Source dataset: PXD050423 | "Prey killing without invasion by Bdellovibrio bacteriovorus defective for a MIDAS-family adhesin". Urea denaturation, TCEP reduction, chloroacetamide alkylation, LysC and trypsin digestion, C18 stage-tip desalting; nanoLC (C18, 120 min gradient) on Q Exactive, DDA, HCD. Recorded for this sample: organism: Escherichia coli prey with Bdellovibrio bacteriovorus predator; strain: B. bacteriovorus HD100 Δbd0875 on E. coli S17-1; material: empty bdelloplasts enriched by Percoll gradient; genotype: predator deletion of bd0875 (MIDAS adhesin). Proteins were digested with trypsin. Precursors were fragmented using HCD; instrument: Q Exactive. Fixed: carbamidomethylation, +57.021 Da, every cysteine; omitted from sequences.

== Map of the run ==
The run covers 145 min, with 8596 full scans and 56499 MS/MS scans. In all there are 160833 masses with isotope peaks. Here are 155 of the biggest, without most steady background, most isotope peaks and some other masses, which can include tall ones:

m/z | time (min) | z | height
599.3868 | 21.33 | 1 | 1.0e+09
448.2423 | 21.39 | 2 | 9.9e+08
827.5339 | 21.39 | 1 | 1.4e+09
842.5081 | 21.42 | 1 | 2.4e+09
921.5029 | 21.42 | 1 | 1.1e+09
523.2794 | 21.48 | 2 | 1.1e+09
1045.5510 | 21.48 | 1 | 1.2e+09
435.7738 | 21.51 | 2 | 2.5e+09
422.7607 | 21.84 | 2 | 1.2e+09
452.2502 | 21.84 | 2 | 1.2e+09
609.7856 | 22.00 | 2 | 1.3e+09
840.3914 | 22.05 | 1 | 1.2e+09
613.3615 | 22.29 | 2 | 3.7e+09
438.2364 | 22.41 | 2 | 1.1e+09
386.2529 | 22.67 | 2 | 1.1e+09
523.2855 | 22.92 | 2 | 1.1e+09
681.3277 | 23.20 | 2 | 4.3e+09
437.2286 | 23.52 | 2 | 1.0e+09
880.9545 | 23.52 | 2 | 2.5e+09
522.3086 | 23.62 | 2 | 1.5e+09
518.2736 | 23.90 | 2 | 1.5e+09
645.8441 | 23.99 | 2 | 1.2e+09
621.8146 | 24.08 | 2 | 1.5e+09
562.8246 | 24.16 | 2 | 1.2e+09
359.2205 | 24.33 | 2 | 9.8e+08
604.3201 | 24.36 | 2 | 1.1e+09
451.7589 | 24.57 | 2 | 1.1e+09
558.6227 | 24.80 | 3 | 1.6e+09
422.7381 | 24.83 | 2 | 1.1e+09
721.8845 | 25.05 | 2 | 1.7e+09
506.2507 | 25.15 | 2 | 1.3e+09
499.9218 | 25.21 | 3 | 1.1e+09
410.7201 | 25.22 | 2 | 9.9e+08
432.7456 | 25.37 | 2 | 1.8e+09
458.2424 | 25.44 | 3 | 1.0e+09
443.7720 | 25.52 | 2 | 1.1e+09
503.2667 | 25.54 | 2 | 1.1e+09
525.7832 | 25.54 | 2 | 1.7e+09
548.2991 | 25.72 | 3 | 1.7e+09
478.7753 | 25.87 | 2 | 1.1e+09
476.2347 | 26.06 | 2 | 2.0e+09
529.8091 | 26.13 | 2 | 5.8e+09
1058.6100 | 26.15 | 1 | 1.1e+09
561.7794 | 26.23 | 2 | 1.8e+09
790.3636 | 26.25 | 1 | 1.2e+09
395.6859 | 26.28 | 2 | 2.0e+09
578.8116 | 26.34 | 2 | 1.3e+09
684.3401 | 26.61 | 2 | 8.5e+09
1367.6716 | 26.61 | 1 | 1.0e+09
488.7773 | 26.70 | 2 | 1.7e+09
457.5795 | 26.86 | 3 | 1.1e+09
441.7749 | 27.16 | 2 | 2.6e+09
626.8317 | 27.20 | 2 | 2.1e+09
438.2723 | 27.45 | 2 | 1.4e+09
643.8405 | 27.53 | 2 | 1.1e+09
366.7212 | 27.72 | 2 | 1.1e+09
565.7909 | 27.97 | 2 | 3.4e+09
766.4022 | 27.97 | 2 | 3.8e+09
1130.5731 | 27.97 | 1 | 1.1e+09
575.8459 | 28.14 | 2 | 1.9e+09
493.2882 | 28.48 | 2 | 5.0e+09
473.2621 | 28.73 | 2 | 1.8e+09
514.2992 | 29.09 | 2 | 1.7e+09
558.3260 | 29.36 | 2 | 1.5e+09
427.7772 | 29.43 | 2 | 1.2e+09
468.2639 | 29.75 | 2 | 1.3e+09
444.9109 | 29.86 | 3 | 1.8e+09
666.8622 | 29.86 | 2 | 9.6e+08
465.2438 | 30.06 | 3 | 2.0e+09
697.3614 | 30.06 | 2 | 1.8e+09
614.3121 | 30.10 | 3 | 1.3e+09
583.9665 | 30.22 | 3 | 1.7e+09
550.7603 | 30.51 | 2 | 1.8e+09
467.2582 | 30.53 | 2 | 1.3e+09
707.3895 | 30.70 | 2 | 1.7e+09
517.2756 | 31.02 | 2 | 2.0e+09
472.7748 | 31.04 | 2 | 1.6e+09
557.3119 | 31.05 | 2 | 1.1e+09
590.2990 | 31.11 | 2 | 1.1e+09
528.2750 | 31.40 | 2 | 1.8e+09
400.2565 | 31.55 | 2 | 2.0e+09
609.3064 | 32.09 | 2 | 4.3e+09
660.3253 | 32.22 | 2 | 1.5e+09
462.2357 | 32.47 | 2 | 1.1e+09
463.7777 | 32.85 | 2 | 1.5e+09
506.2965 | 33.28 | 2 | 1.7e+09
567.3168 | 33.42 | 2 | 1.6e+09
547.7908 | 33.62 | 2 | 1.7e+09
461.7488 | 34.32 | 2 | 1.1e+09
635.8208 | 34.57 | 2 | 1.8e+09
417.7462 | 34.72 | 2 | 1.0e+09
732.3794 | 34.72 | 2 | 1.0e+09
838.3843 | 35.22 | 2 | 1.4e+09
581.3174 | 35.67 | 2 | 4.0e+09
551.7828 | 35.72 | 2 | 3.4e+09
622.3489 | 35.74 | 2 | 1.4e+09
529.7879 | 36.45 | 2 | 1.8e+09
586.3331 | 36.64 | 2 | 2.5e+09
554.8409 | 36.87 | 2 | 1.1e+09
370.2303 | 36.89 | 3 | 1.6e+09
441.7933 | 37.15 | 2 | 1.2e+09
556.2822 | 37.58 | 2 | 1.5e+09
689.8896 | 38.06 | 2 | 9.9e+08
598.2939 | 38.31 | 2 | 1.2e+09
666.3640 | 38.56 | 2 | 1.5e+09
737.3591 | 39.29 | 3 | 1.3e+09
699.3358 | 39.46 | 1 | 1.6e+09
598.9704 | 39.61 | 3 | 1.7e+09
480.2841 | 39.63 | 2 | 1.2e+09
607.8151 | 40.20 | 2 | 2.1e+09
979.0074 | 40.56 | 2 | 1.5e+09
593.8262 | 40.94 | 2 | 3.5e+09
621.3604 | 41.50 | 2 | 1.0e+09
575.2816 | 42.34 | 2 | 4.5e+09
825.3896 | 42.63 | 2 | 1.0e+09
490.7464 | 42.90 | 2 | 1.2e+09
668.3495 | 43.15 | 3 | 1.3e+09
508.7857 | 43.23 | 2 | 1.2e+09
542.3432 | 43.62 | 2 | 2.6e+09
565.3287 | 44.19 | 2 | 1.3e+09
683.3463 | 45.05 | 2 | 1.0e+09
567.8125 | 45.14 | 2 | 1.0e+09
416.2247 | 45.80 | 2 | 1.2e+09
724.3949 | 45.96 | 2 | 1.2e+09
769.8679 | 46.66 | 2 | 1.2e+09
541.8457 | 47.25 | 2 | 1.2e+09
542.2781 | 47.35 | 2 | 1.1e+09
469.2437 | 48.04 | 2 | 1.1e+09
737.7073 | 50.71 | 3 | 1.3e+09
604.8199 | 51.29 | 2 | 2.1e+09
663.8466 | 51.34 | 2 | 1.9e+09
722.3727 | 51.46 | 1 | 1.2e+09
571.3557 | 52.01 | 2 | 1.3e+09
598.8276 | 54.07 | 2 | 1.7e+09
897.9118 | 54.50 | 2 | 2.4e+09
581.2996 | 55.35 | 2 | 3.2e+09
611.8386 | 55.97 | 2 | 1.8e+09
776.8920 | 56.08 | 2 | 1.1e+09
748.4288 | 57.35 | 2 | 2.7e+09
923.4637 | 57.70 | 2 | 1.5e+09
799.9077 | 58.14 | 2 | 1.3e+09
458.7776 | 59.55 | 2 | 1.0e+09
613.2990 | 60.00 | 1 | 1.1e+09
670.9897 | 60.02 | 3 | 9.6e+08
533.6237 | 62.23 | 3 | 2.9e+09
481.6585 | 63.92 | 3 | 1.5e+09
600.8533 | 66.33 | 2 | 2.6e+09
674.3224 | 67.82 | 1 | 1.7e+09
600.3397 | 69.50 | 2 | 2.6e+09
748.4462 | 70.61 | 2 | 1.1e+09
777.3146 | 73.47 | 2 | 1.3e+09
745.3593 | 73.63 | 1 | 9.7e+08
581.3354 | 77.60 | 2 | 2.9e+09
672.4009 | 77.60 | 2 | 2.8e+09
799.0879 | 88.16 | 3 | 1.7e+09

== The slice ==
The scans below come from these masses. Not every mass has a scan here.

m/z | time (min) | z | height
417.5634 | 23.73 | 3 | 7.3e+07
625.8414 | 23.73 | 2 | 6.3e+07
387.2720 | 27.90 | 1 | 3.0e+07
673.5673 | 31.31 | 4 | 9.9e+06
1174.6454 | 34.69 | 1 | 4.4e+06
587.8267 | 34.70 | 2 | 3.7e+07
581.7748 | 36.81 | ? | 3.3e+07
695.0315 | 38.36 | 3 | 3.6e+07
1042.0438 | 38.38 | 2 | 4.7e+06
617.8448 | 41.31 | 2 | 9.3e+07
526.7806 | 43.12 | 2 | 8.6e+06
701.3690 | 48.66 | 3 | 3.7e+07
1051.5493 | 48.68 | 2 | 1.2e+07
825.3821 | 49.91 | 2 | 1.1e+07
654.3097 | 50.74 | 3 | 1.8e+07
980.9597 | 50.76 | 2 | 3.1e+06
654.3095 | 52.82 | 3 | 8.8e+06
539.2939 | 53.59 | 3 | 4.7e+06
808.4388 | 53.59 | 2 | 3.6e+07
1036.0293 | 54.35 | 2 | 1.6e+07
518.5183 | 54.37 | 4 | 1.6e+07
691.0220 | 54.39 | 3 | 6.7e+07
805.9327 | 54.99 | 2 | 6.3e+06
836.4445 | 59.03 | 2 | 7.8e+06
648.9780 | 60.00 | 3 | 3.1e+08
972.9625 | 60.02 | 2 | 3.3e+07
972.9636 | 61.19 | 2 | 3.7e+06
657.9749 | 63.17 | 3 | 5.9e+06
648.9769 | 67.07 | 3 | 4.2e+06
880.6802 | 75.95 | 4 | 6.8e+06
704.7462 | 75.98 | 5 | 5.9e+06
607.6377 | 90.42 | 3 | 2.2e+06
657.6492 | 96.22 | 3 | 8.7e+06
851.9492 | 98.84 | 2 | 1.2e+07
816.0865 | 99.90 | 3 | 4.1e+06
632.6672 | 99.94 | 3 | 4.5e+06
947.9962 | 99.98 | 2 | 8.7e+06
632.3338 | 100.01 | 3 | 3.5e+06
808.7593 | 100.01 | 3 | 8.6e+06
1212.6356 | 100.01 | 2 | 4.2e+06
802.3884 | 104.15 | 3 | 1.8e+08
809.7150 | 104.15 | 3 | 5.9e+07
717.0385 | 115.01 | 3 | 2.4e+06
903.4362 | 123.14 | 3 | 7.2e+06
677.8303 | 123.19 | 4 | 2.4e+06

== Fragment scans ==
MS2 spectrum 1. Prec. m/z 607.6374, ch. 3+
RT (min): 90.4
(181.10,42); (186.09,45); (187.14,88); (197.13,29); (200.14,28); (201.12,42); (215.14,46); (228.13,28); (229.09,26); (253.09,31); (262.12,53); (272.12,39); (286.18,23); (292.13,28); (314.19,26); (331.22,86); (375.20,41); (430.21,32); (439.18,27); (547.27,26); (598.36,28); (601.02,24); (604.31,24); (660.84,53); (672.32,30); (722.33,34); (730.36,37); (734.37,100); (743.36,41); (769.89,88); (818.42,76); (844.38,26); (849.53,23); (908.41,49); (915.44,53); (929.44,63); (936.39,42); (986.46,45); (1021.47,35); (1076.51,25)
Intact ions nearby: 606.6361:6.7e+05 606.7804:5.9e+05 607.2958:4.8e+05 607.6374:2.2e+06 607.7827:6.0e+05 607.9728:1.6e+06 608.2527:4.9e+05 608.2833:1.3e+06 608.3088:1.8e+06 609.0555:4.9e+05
Assignment: ANPAFNLFWAGWDRR (0.90)
Fragment assignments: 186.09 is b2; 314.19 is y2-NH3; 331.22 is y2; 375.20 is internal FNL; 430.21 is internal NPAF; 547.27 is y8++; 660.84 is y10++; 672.32 is y5-NH3; 734.37 is y11++; 743.36 is y6-NH3; 769.89 is y12++; 818.42 is y13++; 929.44 is y7-NH3; 1076.51 is y8-NH3

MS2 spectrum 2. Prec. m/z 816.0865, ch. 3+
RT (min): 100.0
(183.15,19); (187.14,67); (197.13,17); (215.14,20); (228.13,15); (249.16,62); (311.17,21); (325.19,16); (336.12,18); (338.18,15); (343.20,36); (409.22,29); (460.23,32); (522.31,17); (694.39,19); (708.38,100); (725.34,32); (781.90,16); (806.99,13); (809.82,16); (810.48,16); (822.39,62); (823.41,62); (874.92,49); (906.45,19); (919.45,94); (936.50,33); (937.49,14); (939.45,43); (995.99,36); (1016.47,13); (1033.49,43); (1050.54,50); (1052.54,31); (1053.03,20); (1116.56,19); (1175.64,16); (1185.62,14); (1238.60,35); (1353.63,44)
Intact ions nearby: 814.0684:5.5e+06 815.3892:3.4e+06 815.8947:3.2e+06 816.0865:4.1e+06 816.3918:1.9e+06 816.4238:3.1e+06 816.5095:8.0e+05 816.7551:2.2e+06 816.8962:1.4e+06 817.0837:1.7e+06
Assignment: TIQLLEGELPSPINPPSGCVFR plus a sodium ion in place of a proton (+21.982 Da), site not determined (0.40) / other (0.60)
Fragment assignments: 187.14 is a2; 197.13 is b2-H2O; 215.14 is b2; 228.13 is internal IN; 325.19 is b3-H2O; 343.20 is b3; 460.23 is y8++; 725.34 is y6; 822.39 is y7; 874.92 is y16++; 906.45 is b8; 919.45 is y8; 939.45 is y17++; 995.99 is y18++; 1016.47 is y9-NH3; 1033.49 is y9; 1116.56 is y20++; 1185.62 is b11-H2O

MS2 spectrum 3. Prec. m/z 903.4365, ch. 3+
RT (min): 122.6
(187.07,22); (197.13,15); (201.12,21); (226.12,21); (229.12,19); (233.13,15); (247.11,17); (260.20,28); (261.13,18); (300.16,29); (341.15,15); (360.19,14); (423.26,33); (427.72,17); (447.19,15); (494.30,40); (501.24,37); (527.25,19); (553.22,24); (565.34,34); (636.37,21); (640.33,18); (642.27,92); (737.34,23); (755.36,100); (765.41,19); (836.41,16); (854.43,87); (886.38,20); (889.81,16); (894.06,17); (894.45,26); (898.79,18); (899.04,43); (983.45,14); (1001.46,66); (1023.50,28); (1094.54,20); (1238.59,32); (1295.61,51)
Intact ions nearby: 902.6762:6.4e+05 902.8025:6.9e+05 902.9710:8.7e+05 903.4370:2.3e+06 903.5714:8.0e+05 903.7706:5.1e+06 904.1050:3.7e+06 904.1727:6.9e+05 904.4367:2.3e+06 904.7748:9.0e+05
Assignment: DPQTEAIVM[Oxidation]IGEIGGSAEEEAAAYIK (0.99)
Fragment assignments: 187.07 is internal GE; 226.12 is internal PQ; 233.13 is internal M[Oxidation]I-CO; 247.11 is internal VM[Oxidation]; 260.20 is y2; 261.13 is internal M[Oxidation]I; 300.16 is internal IGE; 341.15 is b3; 360.19 is internal IVM[Oxidation]; 423.26 is y3; 447.19 is internal M[Oxidation]IGE; 494.30 is y4; 527.25 is internal PQTEA; 553.22 is b5-H2O; 565.34 is y5; 636.37 is y6; 640.33 is internal PQTEAI; 642.27 is b6; 737.34 is b7-H2O; 755.36 is b7; 765.41 is y7; 836.41 is b8-H2O; 854.43 is b8; 894.45 is y8; 983.45 is b9-H2O; 1001.46 is b9; 1023.50 is y9; 1094.54 is y10; 1238.59 is y12; 1295.61 is y13

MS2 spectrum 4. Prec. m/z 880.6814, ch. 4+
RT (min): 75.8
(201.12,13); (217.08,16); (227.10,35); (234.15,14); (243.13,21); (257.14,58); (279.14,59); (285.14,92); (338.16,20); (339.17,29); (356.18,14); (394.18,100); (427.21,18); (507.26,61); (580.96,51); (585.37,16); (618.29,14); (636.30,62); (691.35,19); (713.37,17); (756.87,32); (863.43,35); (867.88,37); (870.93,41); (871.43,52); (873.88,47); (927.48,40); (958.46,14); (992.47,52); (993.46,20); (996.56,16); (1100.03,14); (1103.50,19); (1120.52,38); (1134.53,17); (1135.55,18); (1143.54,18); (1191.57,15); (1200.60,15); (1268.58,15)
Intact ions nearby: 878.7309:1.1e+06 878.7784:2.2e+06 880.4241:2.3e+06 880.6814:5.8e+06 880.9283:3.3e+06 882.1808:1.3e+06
Assignment: HFAATGKPLFSSHMIDLSEESLQENIEICSK isolated at M+1 (0.90)
Fragment assignments: 201.12 is internal LS; 217.08 is internal SE; 234.15 is y2; 243.13 is internal IE; 257.14 is a2; 285.14 is b2; 338.16 is b3-H2O; 356.18 is b3; 394.18 is y3; 427.21 is b4; 507.26 is y4; 580.96 is b16+++; 618.29 is y5-H2O; 636.30 is y5; 691.35 is b13++; 713.37 is b7; 756.87 is b14++; 863.43 is y7; 870.93 is b16++; 871.43 is b16++ isotope; 927.48 is b17++; 992.47 is y8; 1100.03 is b20++; 1103.50 is y9-NH3; 1120.52 is y9; 1134.53 is b21-H2O++; 1143.54 is b21++; 1191.57 is b22-NH3++

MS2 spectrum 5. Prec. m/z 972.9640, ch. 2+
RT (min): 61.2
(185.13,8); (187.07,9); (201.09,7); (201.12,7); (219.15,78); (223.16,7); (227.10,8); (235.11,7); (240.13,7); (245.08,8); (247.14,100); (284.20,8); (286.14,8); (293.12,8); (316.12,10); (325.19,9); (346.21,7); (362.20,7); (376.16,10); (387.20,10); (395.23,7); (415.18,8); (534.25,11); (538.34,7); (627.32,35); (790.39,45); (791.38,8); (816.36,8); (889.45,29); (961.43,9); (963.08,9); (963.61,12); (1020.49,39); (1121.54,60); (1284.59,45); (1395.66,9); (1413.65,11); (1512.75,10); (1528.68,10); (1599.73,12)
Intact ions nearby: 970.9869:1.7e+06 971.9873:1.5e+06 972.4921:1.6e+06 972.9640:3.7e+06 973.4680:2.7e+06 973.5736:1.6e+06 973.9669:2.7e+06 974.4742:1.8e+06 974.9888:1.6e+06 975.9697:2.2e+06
Assignment: VFVADEYTMVYSHIDR (0.99)
Fragment assignments: 187.07 is internal AD; 219.15 is a2; 245.08 is internal DE; 247.14 is b2; 286.14 is internal VAD; 293.12 is internal EY; 316.12 is internal ADE; 346.21 is b3; 415.18 is internal VADE; 627.32 is y5; 790.39 is y6; 889.45 is y7; 1020.49 is y8; 1121.54 is y9; 1284.59 is y10; 1395.66 is y11-H2O; 1413.65 is y11; 1528.68 is y12; 1599.73 is y13

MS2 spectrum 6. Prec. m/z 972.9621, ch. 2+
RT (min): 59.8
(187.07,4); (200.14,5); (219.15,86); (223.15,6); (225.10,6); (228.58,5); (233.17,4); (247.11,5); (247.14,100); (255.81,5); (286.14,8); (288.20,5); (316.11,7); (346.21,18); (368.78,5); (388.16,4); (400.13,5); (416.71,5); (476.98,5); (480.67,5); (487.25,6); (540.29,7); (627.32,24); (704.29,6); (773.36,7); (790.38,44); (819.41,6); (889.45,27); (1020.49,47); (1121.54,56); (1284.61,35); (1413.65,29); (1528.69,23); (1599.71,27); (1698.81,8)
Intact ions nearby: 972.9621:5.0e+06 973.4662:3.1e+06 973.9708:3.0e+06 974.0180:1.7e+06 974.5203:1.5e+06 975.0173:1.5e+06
The same precursor as scan 5. Recurring here: that scan's y6, y7, y8, y9, y10, y11, y12 and y13.
Assignment: VFVADEYTMVYSHIDR (0.99)
Fragment assignments: 187.07 is internal AD; 219.15 is a2; 225.10 is internal SH; 247.14 is b2; 286.14 is internal VAD; 316.11 is internal ADE; 346.21 is b3; 388.16 is internal YSH; 540.29 is y4; 627.32 is y5; 773.36 is y6-NH3; 790.38 is y6; 889.45 is y7; 1020.49 is y8; 1121.54 is y9; 1284.61 is y10; 1413.65 is y11; 1528.69 is y12; 1599.71 is y13; 1698.81 is y14

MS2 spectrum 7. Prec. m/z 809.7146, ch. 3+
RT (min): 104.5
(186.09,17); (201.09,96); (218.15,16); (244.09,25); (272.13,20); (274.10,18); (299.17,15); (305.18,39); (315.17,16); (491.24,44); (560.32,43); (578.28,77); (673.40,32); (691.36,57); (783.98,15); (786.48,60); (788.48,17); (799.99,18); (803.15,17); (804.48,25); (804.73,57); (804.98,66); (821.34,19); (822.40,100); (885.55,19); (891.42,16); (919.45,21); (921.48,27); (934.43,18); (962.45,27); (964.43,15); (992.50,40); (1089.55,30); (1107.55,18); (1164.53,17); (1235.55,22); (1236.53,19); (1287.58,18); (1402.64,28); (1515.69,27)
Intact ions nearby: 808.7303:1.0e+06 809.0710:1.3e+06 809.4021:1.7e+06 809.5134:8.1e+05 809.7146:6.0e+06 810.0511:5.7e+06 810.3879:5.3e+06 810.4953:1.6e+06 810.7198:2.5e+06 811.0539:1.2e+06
Assignment: AEAGDVANAILDGTDAVMLSGESAK, carrying a sodium ion in place of a proton (+21.982 Da) at an undetermined site (0.45) / AEAGDVANAIIDGTDAVMLSGESAK with a sodium ion in place of a proton (+21.982 Da) (unlocalised) (0.45)
Fragment assignments (first sequence): 186.09 is internal AN; 201.09 is b2; 218.15 is y2; 244.09 is internal AGD; 272.13 is b3; 274.10 is internal GTD; 299.17 is internal NAI; 305.18 is y3; 491.24 is y5; 578.28 is y6; 691.36 is y7; 822.40 is y8; 921.48 is y9; 1107.55 is y11; 1515.69 is y15

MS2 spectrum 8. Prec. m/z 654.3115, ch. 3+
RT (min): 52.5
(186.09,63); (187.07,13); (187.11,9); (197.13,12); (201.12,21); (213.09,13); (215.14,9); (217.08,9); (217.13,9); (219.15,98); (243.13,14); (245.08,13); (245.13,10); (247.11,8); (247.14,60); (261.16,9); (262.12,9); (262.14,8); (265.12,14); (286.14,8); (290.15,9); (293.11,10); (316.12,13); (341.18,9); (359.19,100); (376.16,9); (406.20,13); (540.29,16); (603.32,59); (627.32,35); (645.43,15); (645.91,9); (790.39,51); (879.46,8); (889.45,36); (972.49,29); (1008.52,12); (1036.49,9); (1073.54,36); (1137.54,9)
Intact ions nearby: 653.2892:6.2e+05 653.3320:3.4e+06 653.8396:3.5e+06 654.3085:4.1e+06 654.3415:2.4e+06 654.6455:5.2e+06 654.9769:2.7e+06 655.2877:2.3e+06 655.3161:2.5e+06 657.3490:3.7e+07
Relative to scan 5, this peptide measures about 16.00 Da heavier. Recurring here: scan 5's b2, y5, y6 and y7. Shifted by that mass: scan 5's y8 to 1036.49, y9 to 1137.54.
Assignment: VFVADEYTM[Oxidation]VYSHIDR (0.99)
Fragment assignments: 219.15 is a2; 247.14 is b2; 286.14 is internal VAD; 290.15 is y2; 316.12 is internal ADE; 540.29 is y4; 627.32 is y5; 790.39 is y6; 889.45 is y7; 972.49 is y8-CH4SO; 1036.49 is y8; 1073.54 is y9-CH4SO; 1137.54 is y9

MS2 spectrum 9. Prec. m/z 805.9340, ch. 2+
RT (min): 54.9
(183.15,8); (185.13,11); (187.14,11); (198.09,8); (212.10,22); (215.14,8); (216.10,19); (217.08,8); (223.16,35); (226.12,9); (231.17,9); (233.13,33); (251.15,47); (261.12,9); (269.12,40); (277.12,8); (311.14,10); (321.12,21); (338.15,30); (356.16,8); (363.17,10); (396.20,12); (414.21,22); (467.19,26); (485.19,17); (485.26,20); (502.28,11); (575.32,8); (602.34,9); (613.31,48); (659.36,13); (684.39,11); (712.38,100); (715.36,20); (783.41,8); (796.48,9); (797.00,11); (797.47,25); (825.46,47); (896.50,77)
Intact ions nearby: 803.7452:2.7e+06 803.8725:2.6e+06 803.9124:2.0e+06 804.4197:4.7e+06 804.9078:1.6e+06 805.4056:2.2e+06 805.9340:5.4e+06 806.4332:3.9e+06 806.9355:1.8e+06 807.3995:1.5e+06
Assignment: HIYAQVIAPNGSEVL (0.99)
Fragment assignments: 185.13 is internal IA; 212.10 is internal PN; 217.08 is internal SE; 223.16 is a2; 231.17 is y2; 251.15 is b2; 269.12 is internal PNG; 356.16 is internal PNGS; 363.17 is internal YAQ; 396.20 is b3-H2O; 414.21 is b3; 485.26 is b4; 613.31 is b5; 684.39 is a6; 712.38 is b6; 715.36 is y7; 797.47 is a7; 825.46 is b7; 896.50 is b8

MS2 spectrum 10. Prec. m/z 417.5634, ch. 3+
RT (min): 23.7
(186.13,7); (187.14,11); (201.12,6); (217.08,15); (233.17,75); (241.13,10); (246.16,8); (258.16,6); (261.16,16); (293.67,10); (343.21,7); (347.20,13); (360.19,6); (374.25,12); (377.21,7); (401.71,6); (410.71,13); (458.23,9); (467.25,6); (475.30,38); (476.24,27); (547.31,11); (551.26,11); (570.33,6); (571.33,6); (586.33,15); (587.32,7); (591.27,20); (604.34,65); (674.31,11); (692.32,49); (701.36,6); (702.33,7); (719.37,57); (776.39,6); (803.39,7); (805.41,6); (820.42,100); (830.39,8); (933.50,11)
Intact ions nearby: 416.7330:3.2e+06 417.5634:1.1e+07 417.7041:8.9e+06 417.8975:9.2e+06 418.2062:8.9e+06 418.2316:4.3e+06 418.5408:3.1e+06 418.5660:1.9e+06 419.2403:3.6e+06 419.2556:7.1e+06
Assignment: GLFLTDETARK (0.99)
Fragment assignments: 217.08 is internal TD; 233.17 is internal LF-CO; 261.16 is internal LF; 293.67 is y5-H2O++; 360.19 is y6++; 374.25 is y3; 401.71 is y7-H2O++; 410.71 is y7++; 458.23 is internal ETAR; 467.25 is y8++; 475.30 is y4; 586.33 is y5-H2O; 587.32 is y5-NH3; 604.34 is y5; 701.36 is y6-H2O; 719.37 is y6; 776.39 is b7; 803.39 is y7-NH3; 820.42 is y7; 933.50 is y8

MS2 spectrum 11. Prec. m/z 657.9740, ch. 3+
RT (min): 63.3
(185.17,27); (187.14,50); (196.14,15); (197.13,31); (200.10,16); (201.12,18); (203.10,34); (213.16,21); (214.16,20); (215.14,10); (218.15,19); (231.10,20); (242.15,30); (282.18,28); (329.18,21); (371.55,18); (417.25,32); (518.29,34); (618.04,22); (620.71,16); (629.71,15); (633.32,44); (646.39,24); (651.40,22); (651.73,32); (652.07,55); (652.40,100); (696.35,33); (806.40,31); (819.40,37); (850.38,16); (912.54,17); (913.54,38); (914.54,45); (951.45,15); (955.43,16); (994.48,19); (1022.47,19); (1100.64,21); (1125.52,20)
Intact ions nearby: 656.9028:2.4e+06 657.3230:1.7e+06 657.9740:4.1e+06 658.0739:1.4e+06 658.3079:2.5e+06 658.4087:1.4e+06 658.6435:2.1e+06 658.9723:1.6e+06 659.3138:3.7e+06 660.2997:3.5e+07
Assignment: TEQLQLDTAMWDTAQAK, carrying a sodium ion in place of a proton (+21.982 Da) at an undetermined site (0.90)
Fragment assignments: 201.12 is y2-NH3; 203.10 is a2; 218.15 is y2; 231.10 is b2; 329.18 is y3-NH3; 417.25 is y4; 518.29 is y5; 633.32 is y6; 819.40 is y7; 850.38 is b7; 951.45 is b8; 994.48 is a9; 1022.47 is b9

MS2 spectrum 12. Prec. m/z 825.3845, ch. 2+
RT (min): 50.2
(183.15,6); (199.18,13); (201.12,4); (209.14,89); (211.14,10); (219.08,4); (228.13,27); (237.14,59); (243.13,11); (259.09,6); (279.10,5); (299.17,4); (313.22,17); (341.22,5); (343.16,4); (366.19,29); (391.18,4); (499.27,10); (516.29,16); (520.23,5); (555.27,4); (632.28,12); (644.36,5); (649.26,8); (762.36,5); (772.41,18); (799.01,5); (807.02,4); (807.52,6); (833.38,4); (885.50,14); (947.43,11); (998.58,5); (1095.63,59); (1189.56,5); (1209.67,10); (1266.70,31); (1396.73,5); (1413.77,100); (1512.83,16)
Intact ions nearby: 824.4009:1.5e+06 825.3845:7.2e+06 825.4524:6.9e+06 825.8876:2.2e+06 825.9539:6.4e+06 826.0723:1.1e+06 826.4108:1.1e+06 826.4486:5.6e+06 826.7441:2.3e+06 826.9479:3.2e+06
Assignment: MSIEEINALEEEDK (0.90)
Fragment assignments: 219.08 is b2; 391.18 is y3; 520.23 is y4; 649.26 is y5; 762.36 is y6; 833.38 is y7; 947.43 is y8; 1189.56 is y10

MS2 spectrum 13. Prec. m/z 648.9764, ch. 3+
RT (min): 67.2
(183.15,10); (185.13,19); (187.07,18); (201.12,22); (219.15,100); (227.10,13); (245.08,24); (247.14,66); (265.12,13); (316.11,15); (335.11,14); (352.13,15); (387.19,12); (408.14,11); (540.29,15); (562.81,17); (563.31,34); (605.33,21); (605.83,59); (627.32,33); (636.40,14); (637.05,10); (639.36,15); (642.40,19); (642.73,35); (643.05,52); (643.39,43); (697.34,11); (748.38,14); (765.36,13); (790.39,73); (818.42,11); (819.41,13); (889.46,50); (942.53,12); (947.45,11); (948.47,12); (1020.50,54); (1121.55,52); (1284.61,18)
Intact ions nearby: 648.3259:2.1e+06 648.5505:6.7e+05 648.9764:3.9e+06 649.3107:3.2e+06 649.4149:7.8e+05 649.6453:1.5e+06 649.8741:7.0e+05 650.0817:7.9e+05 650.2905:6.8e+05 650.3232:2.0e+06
Same neutral mass as scan 6, at another charge, but 7 min later. The peaks in common include that scan's b2, y4, y5, y6, y7, y8, y9 and y10.
Assignment: VFVADEYTMVYSHIDR (0.99)
Fragment assignments: 187.07 is internal AD; 219.15 is a2; 245.08 is internal DE; 247.14 is b2; 265.12 is internal YT; 316.11 is internal ADE; 387.19 is y6-NH3++; 408.14 is internal DEY; 540.29 is y4; 627.32 is y5; 790.39 is y6; 889.46 is y7; 1020.50 is y8; 1121.55 is y9; 1284.61 is y10

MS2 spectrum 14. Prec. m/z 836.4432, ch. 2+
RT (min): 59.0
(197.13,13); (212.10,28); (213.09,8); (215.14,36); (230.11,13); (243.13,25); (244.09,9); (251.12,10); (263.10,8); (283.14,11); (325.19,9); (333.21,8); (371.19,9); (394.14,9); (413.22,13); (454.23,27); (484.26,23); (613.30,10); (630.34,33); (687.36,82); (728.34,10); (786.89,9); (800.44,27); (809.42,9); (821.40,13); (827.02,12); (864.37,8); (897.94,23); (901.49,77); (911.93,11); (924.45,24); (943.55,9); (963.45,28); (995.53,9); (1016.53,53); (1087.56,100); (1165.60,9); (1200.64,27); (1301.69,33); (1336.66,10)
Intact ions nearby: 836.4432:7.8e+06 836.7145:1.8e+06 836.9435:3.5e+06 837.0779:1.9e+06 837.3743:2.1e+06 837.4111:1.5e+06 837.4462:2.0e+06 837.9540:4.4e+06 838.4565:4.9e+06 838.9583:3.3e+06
Assignment: LEQTIADTLGPGGIMR (0.99)
Fragment assignments: 212.10 is internal GPG; 215.14 is a2; 230.11 is internal QT; 243.13 is b2; 325.19 is internal LGPG; 371.19 is b3; 454.23 is b4-H2O; 630.34 is y6; 687.36 is y7; 800.44 is y8; 901.49 is y9; 1016.53 is y10; 1087.56 is y11; 1200.64 is y12; 1301.69 is y13

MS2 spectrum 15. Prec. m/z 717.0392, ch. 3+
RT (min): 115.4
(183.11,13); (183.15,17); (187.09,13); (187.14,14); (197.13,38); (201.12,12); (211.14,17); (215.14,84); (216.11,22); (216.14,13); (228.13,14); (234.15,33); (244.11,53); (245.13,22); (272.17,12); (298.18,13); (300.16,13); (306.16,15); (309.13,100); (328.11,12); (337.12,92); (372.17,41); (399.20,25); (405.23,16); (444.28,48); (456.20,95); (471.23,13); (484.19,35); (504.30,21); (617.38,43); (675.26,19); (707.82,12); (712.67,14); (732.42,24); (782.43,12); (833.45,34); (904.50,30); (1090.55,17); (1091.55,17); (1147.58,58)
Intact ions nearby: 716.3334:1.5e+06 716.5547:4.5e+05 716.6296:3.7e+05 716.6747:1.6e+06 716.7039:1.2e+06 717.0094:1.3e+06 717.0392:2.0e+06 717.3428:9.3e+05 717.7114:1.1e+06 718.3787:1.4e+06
Assignment: no peptide assigned

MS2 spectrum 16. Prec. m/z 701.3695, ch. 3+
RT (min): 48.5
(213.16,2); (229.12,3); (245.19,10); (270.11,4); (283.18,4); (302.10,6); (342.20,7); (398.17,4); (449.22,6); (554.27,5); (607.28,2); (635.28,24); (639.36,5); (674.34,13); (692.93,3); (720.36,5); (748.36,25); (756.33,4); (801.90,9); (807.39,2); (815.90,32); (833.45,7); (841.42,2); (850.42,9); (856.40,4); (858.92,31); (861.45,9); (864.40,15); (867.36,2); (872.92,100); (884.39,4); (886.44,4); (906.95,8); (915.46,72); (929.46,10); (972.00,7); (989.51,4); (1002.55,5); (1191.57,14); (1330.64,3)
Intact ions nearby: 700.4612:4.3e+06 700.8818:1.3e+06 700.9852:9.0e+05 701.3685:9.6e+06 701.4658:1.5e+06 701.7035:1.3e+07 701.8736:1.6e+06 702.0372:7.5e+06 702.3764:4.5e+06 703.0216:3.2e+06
Assignment: RYEGEIIQSDRPGENILL (0.99)
Fragment assignments: 245.19 is y2; 398.17 is internal PGEN; 449.22 is b3; 607.28 is a5; 635.28 is b5; 674.34 is b11++; 720.36 is a6; 748.36 is b6; 807.39 is b14-NH3++; 815.90 is b14++; 833.45 is a7; 861.45 is b7; 864.40 is b15-NH3++; 872.92 is b15++; 929.46 is b16++; 989.51 is b8; 1191.57 is b10; 1330.64 is b11-NH3

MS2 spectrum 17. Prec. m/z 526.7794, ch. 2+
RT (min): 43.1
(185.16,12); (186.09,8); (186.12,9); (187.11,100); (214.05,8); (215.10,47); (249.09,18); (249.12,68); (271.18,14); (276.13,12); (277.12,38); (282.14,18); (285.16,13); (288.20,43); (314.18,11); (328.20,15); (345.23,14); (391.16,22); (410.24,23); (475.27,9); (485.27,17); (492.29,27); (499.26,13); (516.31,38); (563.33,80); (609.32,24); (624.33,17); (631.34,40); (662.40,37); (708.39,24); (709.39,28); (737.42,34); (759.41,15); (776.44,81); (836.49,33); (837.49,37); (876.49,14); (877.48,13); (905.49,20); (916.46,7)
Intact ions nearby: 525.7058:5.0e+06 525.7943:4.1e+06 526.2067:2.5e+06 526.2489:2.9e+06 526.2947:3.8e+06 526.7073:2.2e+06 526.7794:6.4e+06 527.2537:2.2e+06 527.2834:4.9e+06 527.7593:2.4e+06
Assignment: FENVAFGLR (0.99)
Fragment assignments: 249.12 is a2; 271.18 is y2-NH3; 276.13 is internal AFG; 277.12 is b2; 285.16 is internal NVA; 288.20 is y2; 328.20 is y3-NH3; 345.23 is y3; 391.16 is b3; 475.27 is y4-NH3; 492.29 is y4; 563.33 is y5; 662.40 is y6; 759.41 is y7-NH3; 776.44 is y7; 905.49 is y8

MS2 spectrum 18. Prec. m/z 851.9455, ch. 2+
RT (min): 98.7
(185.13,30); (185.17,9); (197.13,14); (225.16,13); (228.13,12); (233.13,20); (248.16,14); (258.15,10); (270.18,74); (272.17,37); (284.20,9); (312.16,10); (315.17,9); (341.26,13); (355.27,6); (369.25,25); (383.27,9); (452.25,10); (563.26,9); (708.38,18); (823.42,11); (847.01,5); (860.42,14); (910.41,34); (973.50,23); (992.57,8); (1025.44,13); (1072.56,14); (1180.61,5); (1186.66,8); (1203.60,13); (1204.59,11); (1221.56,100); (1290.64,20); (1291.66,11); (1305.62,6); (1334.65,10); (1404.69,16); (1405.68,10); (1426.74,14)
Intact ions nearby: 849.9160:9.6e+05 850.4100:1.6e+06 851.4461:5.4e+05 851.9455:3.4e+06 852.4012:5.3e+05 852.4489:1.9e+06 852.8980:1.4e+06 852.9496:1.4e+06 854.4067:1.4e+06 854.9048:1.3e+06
Assignment: GLVVIPVDFAEQMER (0.90)
Fragment assignments: 270.18 is b3; 312.16 is internal PVD; 341.26 is a4; 369.25 is b4; 563.26 is y4; 910.41 is y7; 1025.44 is y8; 1221.56 is y10; 1334.65 is y11

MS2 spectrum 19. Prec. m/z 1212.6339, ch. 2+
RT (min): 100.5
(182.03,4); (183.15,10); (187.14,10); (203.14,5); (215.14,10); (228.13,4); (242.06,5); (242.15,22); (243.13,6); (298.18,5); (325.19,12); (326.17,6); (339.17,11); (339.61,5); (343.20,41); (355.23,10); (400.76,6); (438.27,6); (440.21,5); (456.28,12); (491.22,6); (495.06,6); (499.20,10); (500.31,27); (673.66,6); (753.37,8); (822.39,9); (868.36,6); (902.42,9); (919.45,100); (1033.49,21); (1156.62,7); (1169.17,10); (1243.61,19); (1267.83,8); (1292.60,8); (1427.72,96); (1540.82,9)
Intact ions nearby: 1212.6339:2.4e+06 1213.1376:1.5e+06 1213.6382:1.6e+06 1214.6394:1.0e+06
Assignment: TIQLLEGELPSPINPPSGCVFR (0.90)
Fragment assignments: 187.14 is a2; 215.14 is b2; 228.13 is internal IN; 242.15 is internal IQ; 243.13 is internal LE; 298.18 is internal LPS; 325.19 is b3-H2O; 326.17 is b3-NH3; 339.17 is internal PPSG; 343.20 is b3; 355.23 is internal IQL; 438.27 is b4-H2O; 456.28 is b4; 499.20 is internal PPSGC; 822.39 is y7; 902.42 is y8-NH3; 919.45 is y8; 1033.49 is y9; 1243.61 is y11; 1427.72 is y13

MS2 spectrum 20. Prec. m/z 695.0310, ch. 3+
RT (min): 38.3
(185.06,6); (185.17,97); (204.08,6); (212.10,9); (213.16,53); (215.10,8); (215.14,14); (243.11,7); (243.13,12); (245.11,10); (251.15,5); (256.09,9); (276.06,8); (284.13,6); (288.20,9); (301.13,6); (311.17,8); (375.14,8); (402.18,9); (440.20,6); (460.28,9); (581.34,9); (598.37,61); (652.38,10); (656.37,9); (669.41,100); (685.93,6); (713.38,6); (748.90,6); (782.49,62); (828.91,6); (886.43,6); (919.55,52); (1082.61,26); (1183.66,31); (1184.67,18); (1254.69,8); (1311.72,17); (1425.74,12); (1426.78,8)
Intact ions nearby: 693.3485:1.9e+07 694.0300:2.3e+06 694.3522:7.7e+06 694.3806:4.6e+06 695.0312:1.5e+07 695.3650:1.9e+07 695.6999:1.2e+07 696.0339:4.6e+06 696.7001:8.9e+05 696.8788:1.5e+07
Assignment: IVVDCANGATYHIAPNVLR (0.99)
Fragment assignments: 185.17 is a2; 212.10 is internal PN; 213.16 is b2; 215.10 is internal VD; 243.11 is internal ANG; 251.15 is internal HI; 276.06 is internal DC; 288.20 is y2; 301.13 is internal YH; 311.17 is internal PNV; 375.14 is internal VDC; 402.18 is internal TYH; 460.28 is y8++; 581.34 is y5-NH3; 598.37 is y5; 652.38 is y6-NH3; 656.37 is y12++; 669.41 is y6; 713.38 is y13++; 748.90 is y14++; 782.49 is y7; 828.91 is y15++; 886.43 is y16++; 919.55 is y8; 1082.61 is y9; 1183.66 is y10; 1254.69 is y11; 1311.72 is y12; 1425.74 is y13

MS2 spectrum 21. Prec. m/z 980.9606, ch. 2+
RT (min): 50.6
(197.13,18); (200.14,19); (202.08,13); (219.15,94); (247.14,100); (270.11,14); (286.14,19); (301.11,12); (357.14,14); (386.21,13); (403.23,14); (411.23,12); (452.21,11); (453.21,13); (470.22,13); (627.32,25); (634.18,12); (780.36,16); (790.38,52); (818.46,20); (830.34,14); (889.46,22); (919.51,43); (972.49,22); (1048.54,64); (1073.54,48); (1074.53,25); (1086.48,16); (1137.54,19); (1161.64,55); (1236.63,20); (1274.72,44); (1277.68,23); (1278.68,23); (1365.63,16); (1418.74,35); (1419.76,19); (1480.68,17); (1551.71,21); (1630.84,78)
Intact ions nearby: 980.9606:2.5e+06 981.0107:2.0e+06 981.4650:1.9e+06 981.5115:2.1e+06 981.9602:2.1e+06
Same neutral mass as scan 8, at another charge, but 2 min earlier. The peaks in common include scan 8's b2, y5, y6, y7 and y9.
Assignment: VFVADEYTM[Oxidation]VYSHIDR (0.90)
Fragment assignments: 219.15 is a2; 247.14 is b2; 286.14 is internal VAD; 386.21 is y3-NH3; 403.23 is y3; 627.32 is y5; 790.38 is y6; 889.46 is y7; 972.49 is y8-CH4SO; 1073.54 is y9-CH4SO; 1137.54 is y9; 1480.68 is y12-CH4SO; 1551.71 is y13-CH4SO

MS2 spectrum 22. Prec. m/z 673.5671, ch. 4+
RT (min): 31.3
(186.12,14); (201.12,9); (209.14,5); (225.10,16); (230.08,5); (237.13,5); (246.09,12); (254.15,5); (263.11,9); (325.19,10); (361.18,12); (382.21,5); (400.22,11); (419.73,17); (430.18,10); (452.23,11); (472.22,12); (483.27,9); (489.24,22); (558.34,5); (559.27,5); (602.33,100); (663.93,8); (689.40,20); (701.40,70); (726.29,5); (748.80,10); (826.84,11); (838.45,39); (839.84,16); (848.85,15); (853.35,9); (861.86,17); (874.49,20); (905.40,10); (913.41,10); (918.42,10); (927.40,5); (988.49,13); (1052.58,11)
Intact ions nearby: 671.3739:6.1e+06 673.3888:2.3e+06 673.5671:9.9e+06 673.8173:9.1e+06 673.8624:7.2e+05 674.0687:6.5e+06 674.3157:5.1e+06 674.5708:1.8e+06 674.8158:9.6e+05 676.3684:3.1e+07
Assignment: HSQVFSTAEDNQSAVTIHVLQGER, carrying a calcium ion in place of two protons (+37.947 Da) at an undetermined site (0.40) / other (0.60)
Fragment assignments: 201.12 is internal VT; 209.14 is internal HV-CO; 225.10 is b2; 230.08 is internal DN; 237.13 is internal HV; 361.18 is y3; 419.73 is y7++; 452.23 is b4; 472.22 is y4-NH3; 489.24 is y4; 602.33 is y5; 701.40 is y6; 726.29 is b13-H2O++; 838.45 is y7; 861.86 is b16-H2O++; 927.40 is b17++; 1052.58 is y9

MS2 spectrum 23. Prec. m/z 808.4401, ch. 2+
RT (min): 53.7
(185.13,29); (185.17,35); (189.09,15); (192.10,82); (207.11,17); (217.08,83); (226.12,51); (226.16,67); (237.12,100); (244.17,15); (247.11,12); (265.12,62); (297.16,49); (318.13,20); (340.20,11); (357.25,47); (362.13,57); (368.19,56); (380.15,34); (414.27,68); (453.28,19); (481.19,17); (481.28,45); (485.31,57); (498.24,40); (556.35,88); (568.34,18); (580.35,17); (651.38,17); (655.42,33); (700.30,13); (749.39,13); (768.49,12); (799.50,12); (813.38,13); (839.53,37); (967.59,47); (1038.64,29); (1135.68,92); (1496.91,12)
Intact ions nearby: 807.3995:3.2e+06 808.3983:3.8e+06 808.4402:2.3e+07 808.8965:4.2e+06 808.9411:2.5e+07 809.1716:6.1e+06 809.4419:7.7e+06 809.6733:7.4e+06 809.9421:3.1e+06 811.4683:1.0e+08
Assignment: YTDTPAGAALVAAGPKL (0.99)
Fragment assignments: 185.13 is internal AL; 189.09 is internal TD-CO; 217.08 is internal TD; 226.12 is internal PAG; 226.16 is internal PK; 237.12 is a2; 247.11 is b2-H2O; 265.12 is b2; 297.16 is internal PAGA; 318.13 is internal TDT; 357.25 is y3; 362.13 is b3-H2O; 368.19 is internal PAGAA; 380.15 is b3; 414.27 is y4; 481.19 is b4; 481.28 is internal PAGAAL; 485.31 is y5; 556.35 is y6; 568.34 is y13++; 655.42 is y7; 768.49 is y8; 839.53 is y9; 967.59 is y11; 1038.64 is y12; 1135.68 is y13

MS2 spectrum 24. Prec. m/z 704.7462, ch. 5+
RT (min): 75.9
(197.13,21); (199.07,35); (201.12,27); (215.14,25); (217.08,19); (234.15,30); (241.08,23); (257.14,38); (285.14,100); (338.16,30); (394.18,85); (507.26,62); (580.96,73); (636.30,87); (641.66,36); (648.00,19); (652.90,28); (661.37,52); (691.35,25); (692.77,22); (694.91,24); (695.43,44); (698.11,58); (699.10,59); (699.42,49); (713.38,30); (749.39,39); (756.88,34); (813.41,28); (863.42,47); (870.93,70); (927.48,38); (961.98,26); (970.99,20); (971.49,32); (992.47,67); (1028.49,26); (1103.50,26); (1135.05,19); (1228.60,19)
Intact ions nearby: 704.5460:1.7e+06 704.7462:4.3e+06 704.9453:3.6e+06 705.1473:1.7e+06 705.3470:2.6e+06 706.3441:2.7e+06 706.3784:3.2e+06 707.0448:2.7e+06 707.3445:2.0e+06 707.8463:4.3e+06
Assignment: HFAATGKPLFSSHMIDLSEESLQENIEICSK isolated at M+1 (0.65) / HFAATGKPLFSSHMIDLSEESLEENIEICSK (0.25)
Fragment assignments (first sequence): 199.07 is internal SE-H2O; 201.12 is internal LS; 217.08 is internal SE; 234.15 is y2; 257.14 is a2; 285.14 is b2; 338.16 is b3-H2O; 394.18 is y3; 507.26 is y4; 580.96 is b16+++; 636.30 is y5; 691.35 is b13++; 713.38 is b7; 749.39 is y6; 756.88 is b14++; 813.41 is b15++; 863.42 is y7; 870.93 is b16++; 927.48 is b17++; 961.98 is b18-H2O++; 970.99 is b18++; 971.49 is b18++ isotope; 992.47 is y8; 1103.50 is y9-NH3; 1135.05 is b21-NH3++

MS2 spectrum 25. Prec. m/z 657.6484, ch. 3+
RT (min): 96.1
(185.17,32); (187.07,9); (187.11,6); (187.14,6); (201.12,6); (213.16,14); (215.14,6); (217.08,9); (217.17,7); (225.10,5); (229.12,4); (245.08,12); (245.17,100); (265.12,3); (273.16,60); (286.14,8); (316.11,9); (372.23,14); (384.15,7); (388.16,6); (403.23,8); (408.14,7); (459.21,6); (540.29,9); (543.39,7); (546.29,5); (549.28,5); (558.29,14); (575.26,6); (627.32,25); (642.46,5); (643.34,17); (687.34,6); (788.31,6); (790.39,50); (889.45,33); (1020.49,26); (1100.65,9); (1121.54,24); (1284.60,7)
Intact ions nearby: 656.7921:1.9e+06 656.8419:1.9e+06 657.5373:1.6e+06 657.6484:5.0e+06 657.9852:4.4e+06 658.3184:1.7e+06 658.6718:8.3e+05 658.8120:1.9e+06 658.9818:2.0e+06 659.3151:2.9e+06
Relative to scan 5, the neutral mass is about 26.01 Da heavier. The peaks in common include that scan's y5, y6, y7, y8, y9 and y10. Moved by the same mass: that scan's b2 to 273.16, b3 to 372.23.
Assignment: [Delta:H(2)C(2)]-VFVADEYTMVYSHIDR (0.85) / other (0.15)
Fragment assignments: 187.07 is internal AD; 201.12 is internal ID-CO; 217.08 is internal DE-CO; 225.10 is internal SH; 229.12 is internal ID; 245.08 is internal DE; 245.17 is a2; 265.12 is internal YT; 273.16 is b2; 286.14 is internal VAD; 316.11 is internal ADE; 372.23 is b3; 388.16 is internal YSH; 403.23 is y3; 408.14 is internal DEY; 540.29 is y4; 558.29 is b5; 627.32 is y5; 687.34 is b6; 790.39 is y6; 889.45 is y7; 1020.49 is y8; 1121.54 is y9; 1284.60 is y10

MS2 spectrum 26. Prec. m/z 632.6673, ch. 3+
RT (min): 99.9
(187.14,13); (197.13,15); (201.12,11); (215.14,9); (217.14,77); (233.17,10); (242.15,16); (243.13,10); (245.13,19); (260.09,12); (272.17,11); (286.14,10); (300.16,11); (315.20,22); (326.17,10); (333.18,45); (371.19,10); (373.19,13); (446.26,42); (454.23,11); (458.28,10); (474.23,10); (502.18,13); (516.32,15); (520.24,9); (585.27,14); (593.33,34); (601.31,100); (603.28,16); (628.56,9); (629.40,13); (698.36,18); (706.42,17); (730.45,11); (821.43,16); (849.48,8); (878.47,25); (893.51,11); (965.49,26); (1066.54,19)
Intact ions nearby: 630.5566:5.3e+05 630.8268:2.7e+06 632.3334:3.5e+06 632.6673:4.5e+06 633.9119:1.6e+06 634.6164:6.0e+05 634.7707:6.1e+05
Assignment: MIAGLETITSGDLFIGEK isolated at M+1 (0.99)
Fragment assignments: 187.14 is internal TI-CO; 197.13 is internal TI-H2O; 215.14 is internal TI; 217.14 is a2; 242.15 is internal IAG; 243.13 is internal LE; 245.13 is b2; 260.09 is internal SGD; 286.14 is internal GDL; 300.16 is internal GLE; 333.18 is y3; 371.19 is internal AGLE; 373.19 is b4; 446.26 is y4; 593.33 is y5; 698.36 is b7-H2O; 706.42 is y6; 821.43 is y7; 878.47 is y8; 965.49 is y9; 1066.54 is y10

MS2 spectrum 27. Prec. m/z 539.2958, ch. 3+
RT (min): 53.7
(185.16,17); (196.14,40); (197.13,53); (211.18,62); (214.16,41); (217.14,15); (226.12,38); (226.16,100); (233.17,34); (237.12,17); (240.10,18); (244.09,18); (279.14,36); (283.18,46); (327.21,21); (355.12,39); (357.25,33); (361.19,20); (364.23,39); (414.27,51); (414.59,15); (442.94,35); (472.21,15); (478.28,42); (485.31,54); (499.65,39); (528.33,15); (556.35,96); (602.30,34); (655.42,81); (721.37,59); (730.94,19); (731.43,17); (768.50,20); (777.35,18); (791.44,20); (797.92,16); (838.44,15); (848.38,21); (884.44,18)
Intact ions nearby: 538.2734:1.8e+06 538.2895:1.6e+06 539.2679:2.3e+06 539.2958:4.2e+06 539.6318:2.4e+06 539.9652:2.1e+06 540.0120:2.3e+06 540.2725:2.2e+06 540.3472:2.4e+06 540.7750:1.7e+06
Same neutral mass as scan 23, in a different charge state and at about the same time. Recurring here: scan 23's y3, y4, y5, y6, y7 and y8.
Assignment: YTDTPAGAALVAAGPKL (0.90)
Fragment assignments: 226.12 is internal PAG; 237.12 is a2; 283.18 is internal GPK; 357.25 is y3; 414.27 is y4; 485.31 is y5; 556.35 is y6; 655.42 is y7; 768.50 is y8; 777.35 is b8; 848.38 is b9

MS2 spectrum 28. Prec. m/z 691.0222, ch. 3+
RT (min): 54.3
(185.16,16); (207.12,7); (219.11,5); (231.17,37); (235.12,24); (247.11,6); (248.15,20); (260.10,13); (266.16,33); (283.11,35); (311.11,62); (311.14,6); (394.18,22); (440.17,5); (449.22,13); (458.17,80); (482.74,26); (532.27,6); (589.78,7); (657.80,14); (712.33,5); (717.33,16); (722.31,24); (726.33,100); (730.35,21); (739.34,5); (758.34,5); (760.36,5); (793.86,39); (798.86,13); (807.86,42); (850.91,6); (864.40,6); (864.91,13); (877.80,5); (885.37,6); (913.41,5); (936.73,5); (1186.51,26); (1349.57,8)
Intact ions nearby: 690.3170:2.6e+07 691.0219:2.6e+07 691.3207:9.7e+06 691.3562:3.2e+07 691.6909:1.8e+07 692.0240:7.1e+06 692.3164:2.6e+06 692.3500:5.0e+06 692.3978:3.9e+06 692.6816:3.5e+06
Assignment: HKAEYTPHVDTGDYIIVL (0.99)
Fragment assignments: 207.12 is internal PH-CO; 231.17 is y2; 235.12 is internal PH; 248.15 is b2-H2O; 266.16 is b2; 449.22 is b4-NH3; 482.74 is b8++; 532.27 is b9++; 589.78 is b10++; 712.33 is b6-H2O; 717.33 is b13-H2O++; 726.33 is b13++; 730.35 is b6; 798.86 is b14-H2O++; 807.86 is b14++; 864.40 is b15++

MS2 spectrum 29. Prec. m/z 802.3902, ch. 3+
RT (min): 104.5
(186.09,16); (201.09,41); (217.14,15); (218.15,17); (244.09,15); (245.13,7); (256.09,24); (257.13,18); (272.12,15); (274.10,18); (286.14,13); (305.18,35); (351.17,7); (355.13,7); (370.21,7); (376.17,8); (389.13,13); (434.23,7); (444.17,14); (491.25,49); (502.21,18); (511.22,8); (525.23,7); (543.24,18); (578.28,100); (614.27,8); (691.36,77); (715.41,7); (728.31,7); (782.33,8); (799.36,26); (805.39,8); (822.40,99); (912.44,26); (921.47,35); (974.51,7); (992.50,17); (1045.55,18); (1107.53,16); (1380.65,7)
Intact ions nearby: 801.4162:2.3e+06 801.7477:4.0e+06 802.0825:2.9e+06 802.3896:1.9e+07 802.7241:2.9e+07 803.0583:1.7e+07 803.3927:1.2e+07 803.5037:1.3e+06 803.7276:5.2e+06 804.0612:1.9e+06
Assignment: AEAGDVANAILDGTDAVMLSGESAK (0.50) / AEAGDVANAIIDGTDAVMLSGESAK (0.50)
Fragment assignments (first sequence): 186.09 is internal AN; 201.09 is b2; 217.14 is internal ML-CO; 218.15 is y2; 244.09 is internal AGD; 245.13 is internal ML; 256.09 is internal DGT-H2O; 257.13 is internal ANA; 272.12 is b3; 274.10 is internal DGT; 286.14 is internal DVA; 305.18 is y3; 370.21 is internal ANAI; 389.13 is internal DGTD; 434.23 is y4; 444.17 is b5; 491.25 is y5; 525.23 is b6-H2O; 543.24 is b6; 578.28 is y6; 614.27 is b7; 691.36 is y7; 728.31 is b8; 782.33 is b9-NH3; 799.36 is b9; 822.40 is y8; 912.44 is b10; 921.47 is y9; 974.51 is y10-H2O; 992.50 is y10; 1107.53 is y11; 1380.65 is y14

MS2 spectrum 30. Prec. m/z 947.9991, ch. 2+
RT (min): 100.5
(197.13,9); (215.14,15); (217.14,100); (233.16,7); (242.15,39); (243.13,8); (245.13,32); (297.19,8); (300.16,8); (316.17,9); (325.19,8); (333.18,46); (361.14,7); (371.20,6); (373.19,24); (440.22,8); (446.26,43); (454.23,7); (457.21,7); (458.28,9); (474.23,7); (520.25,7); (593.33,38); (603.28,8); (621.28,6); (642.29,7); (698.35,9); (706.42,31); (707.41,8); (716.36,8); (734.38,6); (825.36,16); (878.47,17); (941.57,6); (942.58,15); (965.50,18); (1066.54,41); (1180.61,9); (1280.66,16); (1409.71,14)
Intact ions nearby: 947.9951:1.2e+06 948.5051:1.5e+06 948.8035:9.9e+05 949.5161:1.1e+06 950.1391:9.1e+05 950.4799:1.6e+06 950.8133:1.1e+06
Assignment: MIAGLETITSGDLFIGEK (0.99)
Fragment assignments: 197.13 is internal TI-H2O; 215.14 is internal TI; 217.14 is a2; 242.15 is internal IAG; 243.13 is internal LE; 245.13 is b2; 300.16 is internal GLE; 316.17 is b3; 333.18 is y3; 361.14 is internal TSGD; 371.20 is internal AGLE; 373.19 is b4; 446.26 is y4; 593.33 is y5; 698.35 is b7-H2O; 706.42 is y6; 716.36 is b7; 878.47 is y8; 965.50 is y9; 1066.54 is y10; 1280.66 is y12; 1409.71 is y13

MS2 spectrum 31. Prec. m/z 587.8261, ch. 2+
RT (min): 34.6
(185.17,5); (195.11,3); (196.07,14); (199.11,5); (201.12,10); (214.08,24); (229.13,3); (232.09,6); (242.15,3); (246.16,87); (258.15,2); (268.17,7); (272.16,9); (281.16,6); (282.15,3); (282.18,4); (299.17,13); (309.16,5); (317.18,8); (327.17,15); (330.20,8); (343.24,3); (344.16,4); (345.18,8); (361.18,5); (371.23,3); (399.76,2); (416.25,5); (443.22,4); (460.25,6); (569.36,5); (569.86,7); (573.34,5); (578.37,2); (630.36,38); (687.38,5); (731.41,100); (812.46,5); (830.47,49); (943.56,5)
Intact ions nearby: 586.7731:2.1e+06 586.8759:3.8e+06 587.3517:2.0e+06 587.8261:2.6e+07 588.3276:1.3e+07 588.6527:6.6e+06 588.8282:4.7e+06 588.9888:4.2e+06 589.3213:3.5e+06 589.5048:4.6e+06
Assignment: GSSLVTGIVDAR (0.99)
Fragment assignments: 201.12 is internal SL; 214.08 is b3-H2O; 229.13 is y2-NH3; 232.09 is b3; 246.16 is y2; 258.15 is internal VTG; 272.16 is internal TGI; 317.18 is a4; 327.17 is b4-H2O; 344.16 is y3-NH3; 345.18 is b4; 361.18 is y3; 371.23 is internal LVTG; 443.22 is y4-NH3; 460.25 is y4; 573.34 is y5; 630.36 is y6; 731.41 is y7; 812.46 is y8-H2O; 830.47 is y8; 943.56 is y9

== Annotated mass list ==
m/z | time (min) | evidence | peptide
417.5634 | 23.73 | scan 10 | GLFLTDETARK
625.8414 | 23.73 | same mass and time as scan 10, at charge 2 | GLFLTDETARK
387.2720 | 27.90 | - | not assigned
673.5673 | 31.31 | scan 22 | HSQVFSTAEDNQSAVTIHVLQGER + a calcium ion in place of two protons (+37.947 Da) (site open) (only a guess)
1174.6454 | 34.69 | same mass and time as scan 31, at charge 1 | GSSLVTGIVDAR
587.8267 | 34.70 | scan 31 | GSSLVTGIVDAR
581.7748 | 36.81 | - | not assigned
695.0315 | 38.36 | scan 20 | IVVDCANGATYHIAPNVLR
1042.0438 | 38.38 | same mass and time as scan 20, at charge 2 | IVVDCANGATYHIAPNVLR
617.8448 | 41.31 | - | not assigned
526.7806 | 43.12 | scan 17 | FENVAFGLR
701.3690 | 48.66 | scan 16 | RYEGEIIQSDRPGENILL
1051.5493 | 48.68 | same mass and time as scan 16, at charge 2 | RYEGEIIQSDRPGENILL
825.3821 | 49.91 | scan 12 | MSIEEINALEEEDK
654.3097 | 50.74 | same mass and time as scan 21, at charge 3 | VFVADEYTM[Oxidation]VYSHIDR
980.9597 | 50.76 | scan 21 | VFVADEYTM[Oxidation]VYSHIDR
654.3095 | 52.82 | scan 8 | VFVADEYTM[Oxidation]VYSHIDR
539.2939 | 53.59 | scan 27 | YTDTPAGAALVAAGPKL
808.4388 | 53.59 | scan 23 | YTDTPAGAALVAAGPKL
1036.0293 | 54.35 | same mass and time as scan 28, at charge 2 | HKAEYTPHVDTGDYIIVL
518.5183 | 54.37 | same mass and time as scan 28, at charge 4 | HKAEYTPHVDTGDYIIVL
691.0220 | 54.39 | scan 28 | HKAEYTPHVDTGDYIIVL
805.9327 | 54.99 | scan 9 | HIYAQVIAPNGSEVL
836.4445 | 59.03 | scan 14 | LEQTIADTLGPGGIMR
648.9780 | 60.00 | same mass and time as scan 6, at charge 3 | VFVADEYTMVYSHIDR
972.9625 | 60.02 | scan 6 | VFVADEYTMVYSHIDR
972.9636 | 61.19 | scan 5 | VFVADEYTMVYSHIDR
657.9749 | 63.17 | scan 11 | TEQLQLDTAMWDTAQAK with a sodium ion in place of a proton (+21.982 Da) (unlocalised)
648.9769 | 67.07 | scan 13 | VFVADEYTMVYSHIDR
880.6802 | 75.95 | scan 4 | HFAATGKPLFSSHMIDLSEESLQENIEICSK isolated at M+1
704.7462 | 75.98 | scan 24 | HFAATGKPLFSSHMIDLSEESLQENIEICSK isolated at M+1 (uncertain)
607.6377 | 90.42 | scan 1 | ANPAFNLFWAGWDRR
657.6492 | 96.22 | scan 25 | [Delta:H(2)C(2)]-VFVADEYTMVYSHIDR
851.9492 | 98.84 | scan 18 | GLVVIPVDFAEQMER
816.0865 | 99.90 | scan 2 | TIQLLEGELPSPINPPSGCVFR + a sodium ion in place of a proton (+21.982 Da) (site open) (only a guess)
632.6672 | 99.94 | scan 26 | MIAGLETITSGDLFIGEK isolated at M+1
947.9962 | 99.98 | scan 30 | MIAGLETITSGDLFIGEK
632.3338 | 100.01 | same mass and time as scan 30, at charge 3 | MIAGLETITSGDLFIGEK
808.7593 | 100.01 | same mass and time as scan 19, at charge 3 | TIQLLEGELPSPINPPSGCVFR
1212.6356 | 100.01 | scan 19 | TIQLLEGELPSPINPPSGCVFR
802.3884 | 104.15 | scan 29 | AEAGDVANAILDGTDAVMLSGESAK (I or L uncertain)
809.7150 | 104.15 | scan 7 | AEAGDVANAILDGTDAVMLSGESAK plus a sodium ion in place of a proton (+21.982 Da), site not determined (I or L uncertain)
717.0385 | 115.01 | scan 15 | not assigned
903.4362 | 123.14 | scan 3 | DPQTEAIVM[Oxidation]IGEIGGSAEEEAAAYIK
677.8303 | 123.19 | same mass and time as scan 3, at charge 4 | DPQTEAIVM[Oxidation]IGEIGGSAEEEAAAYIK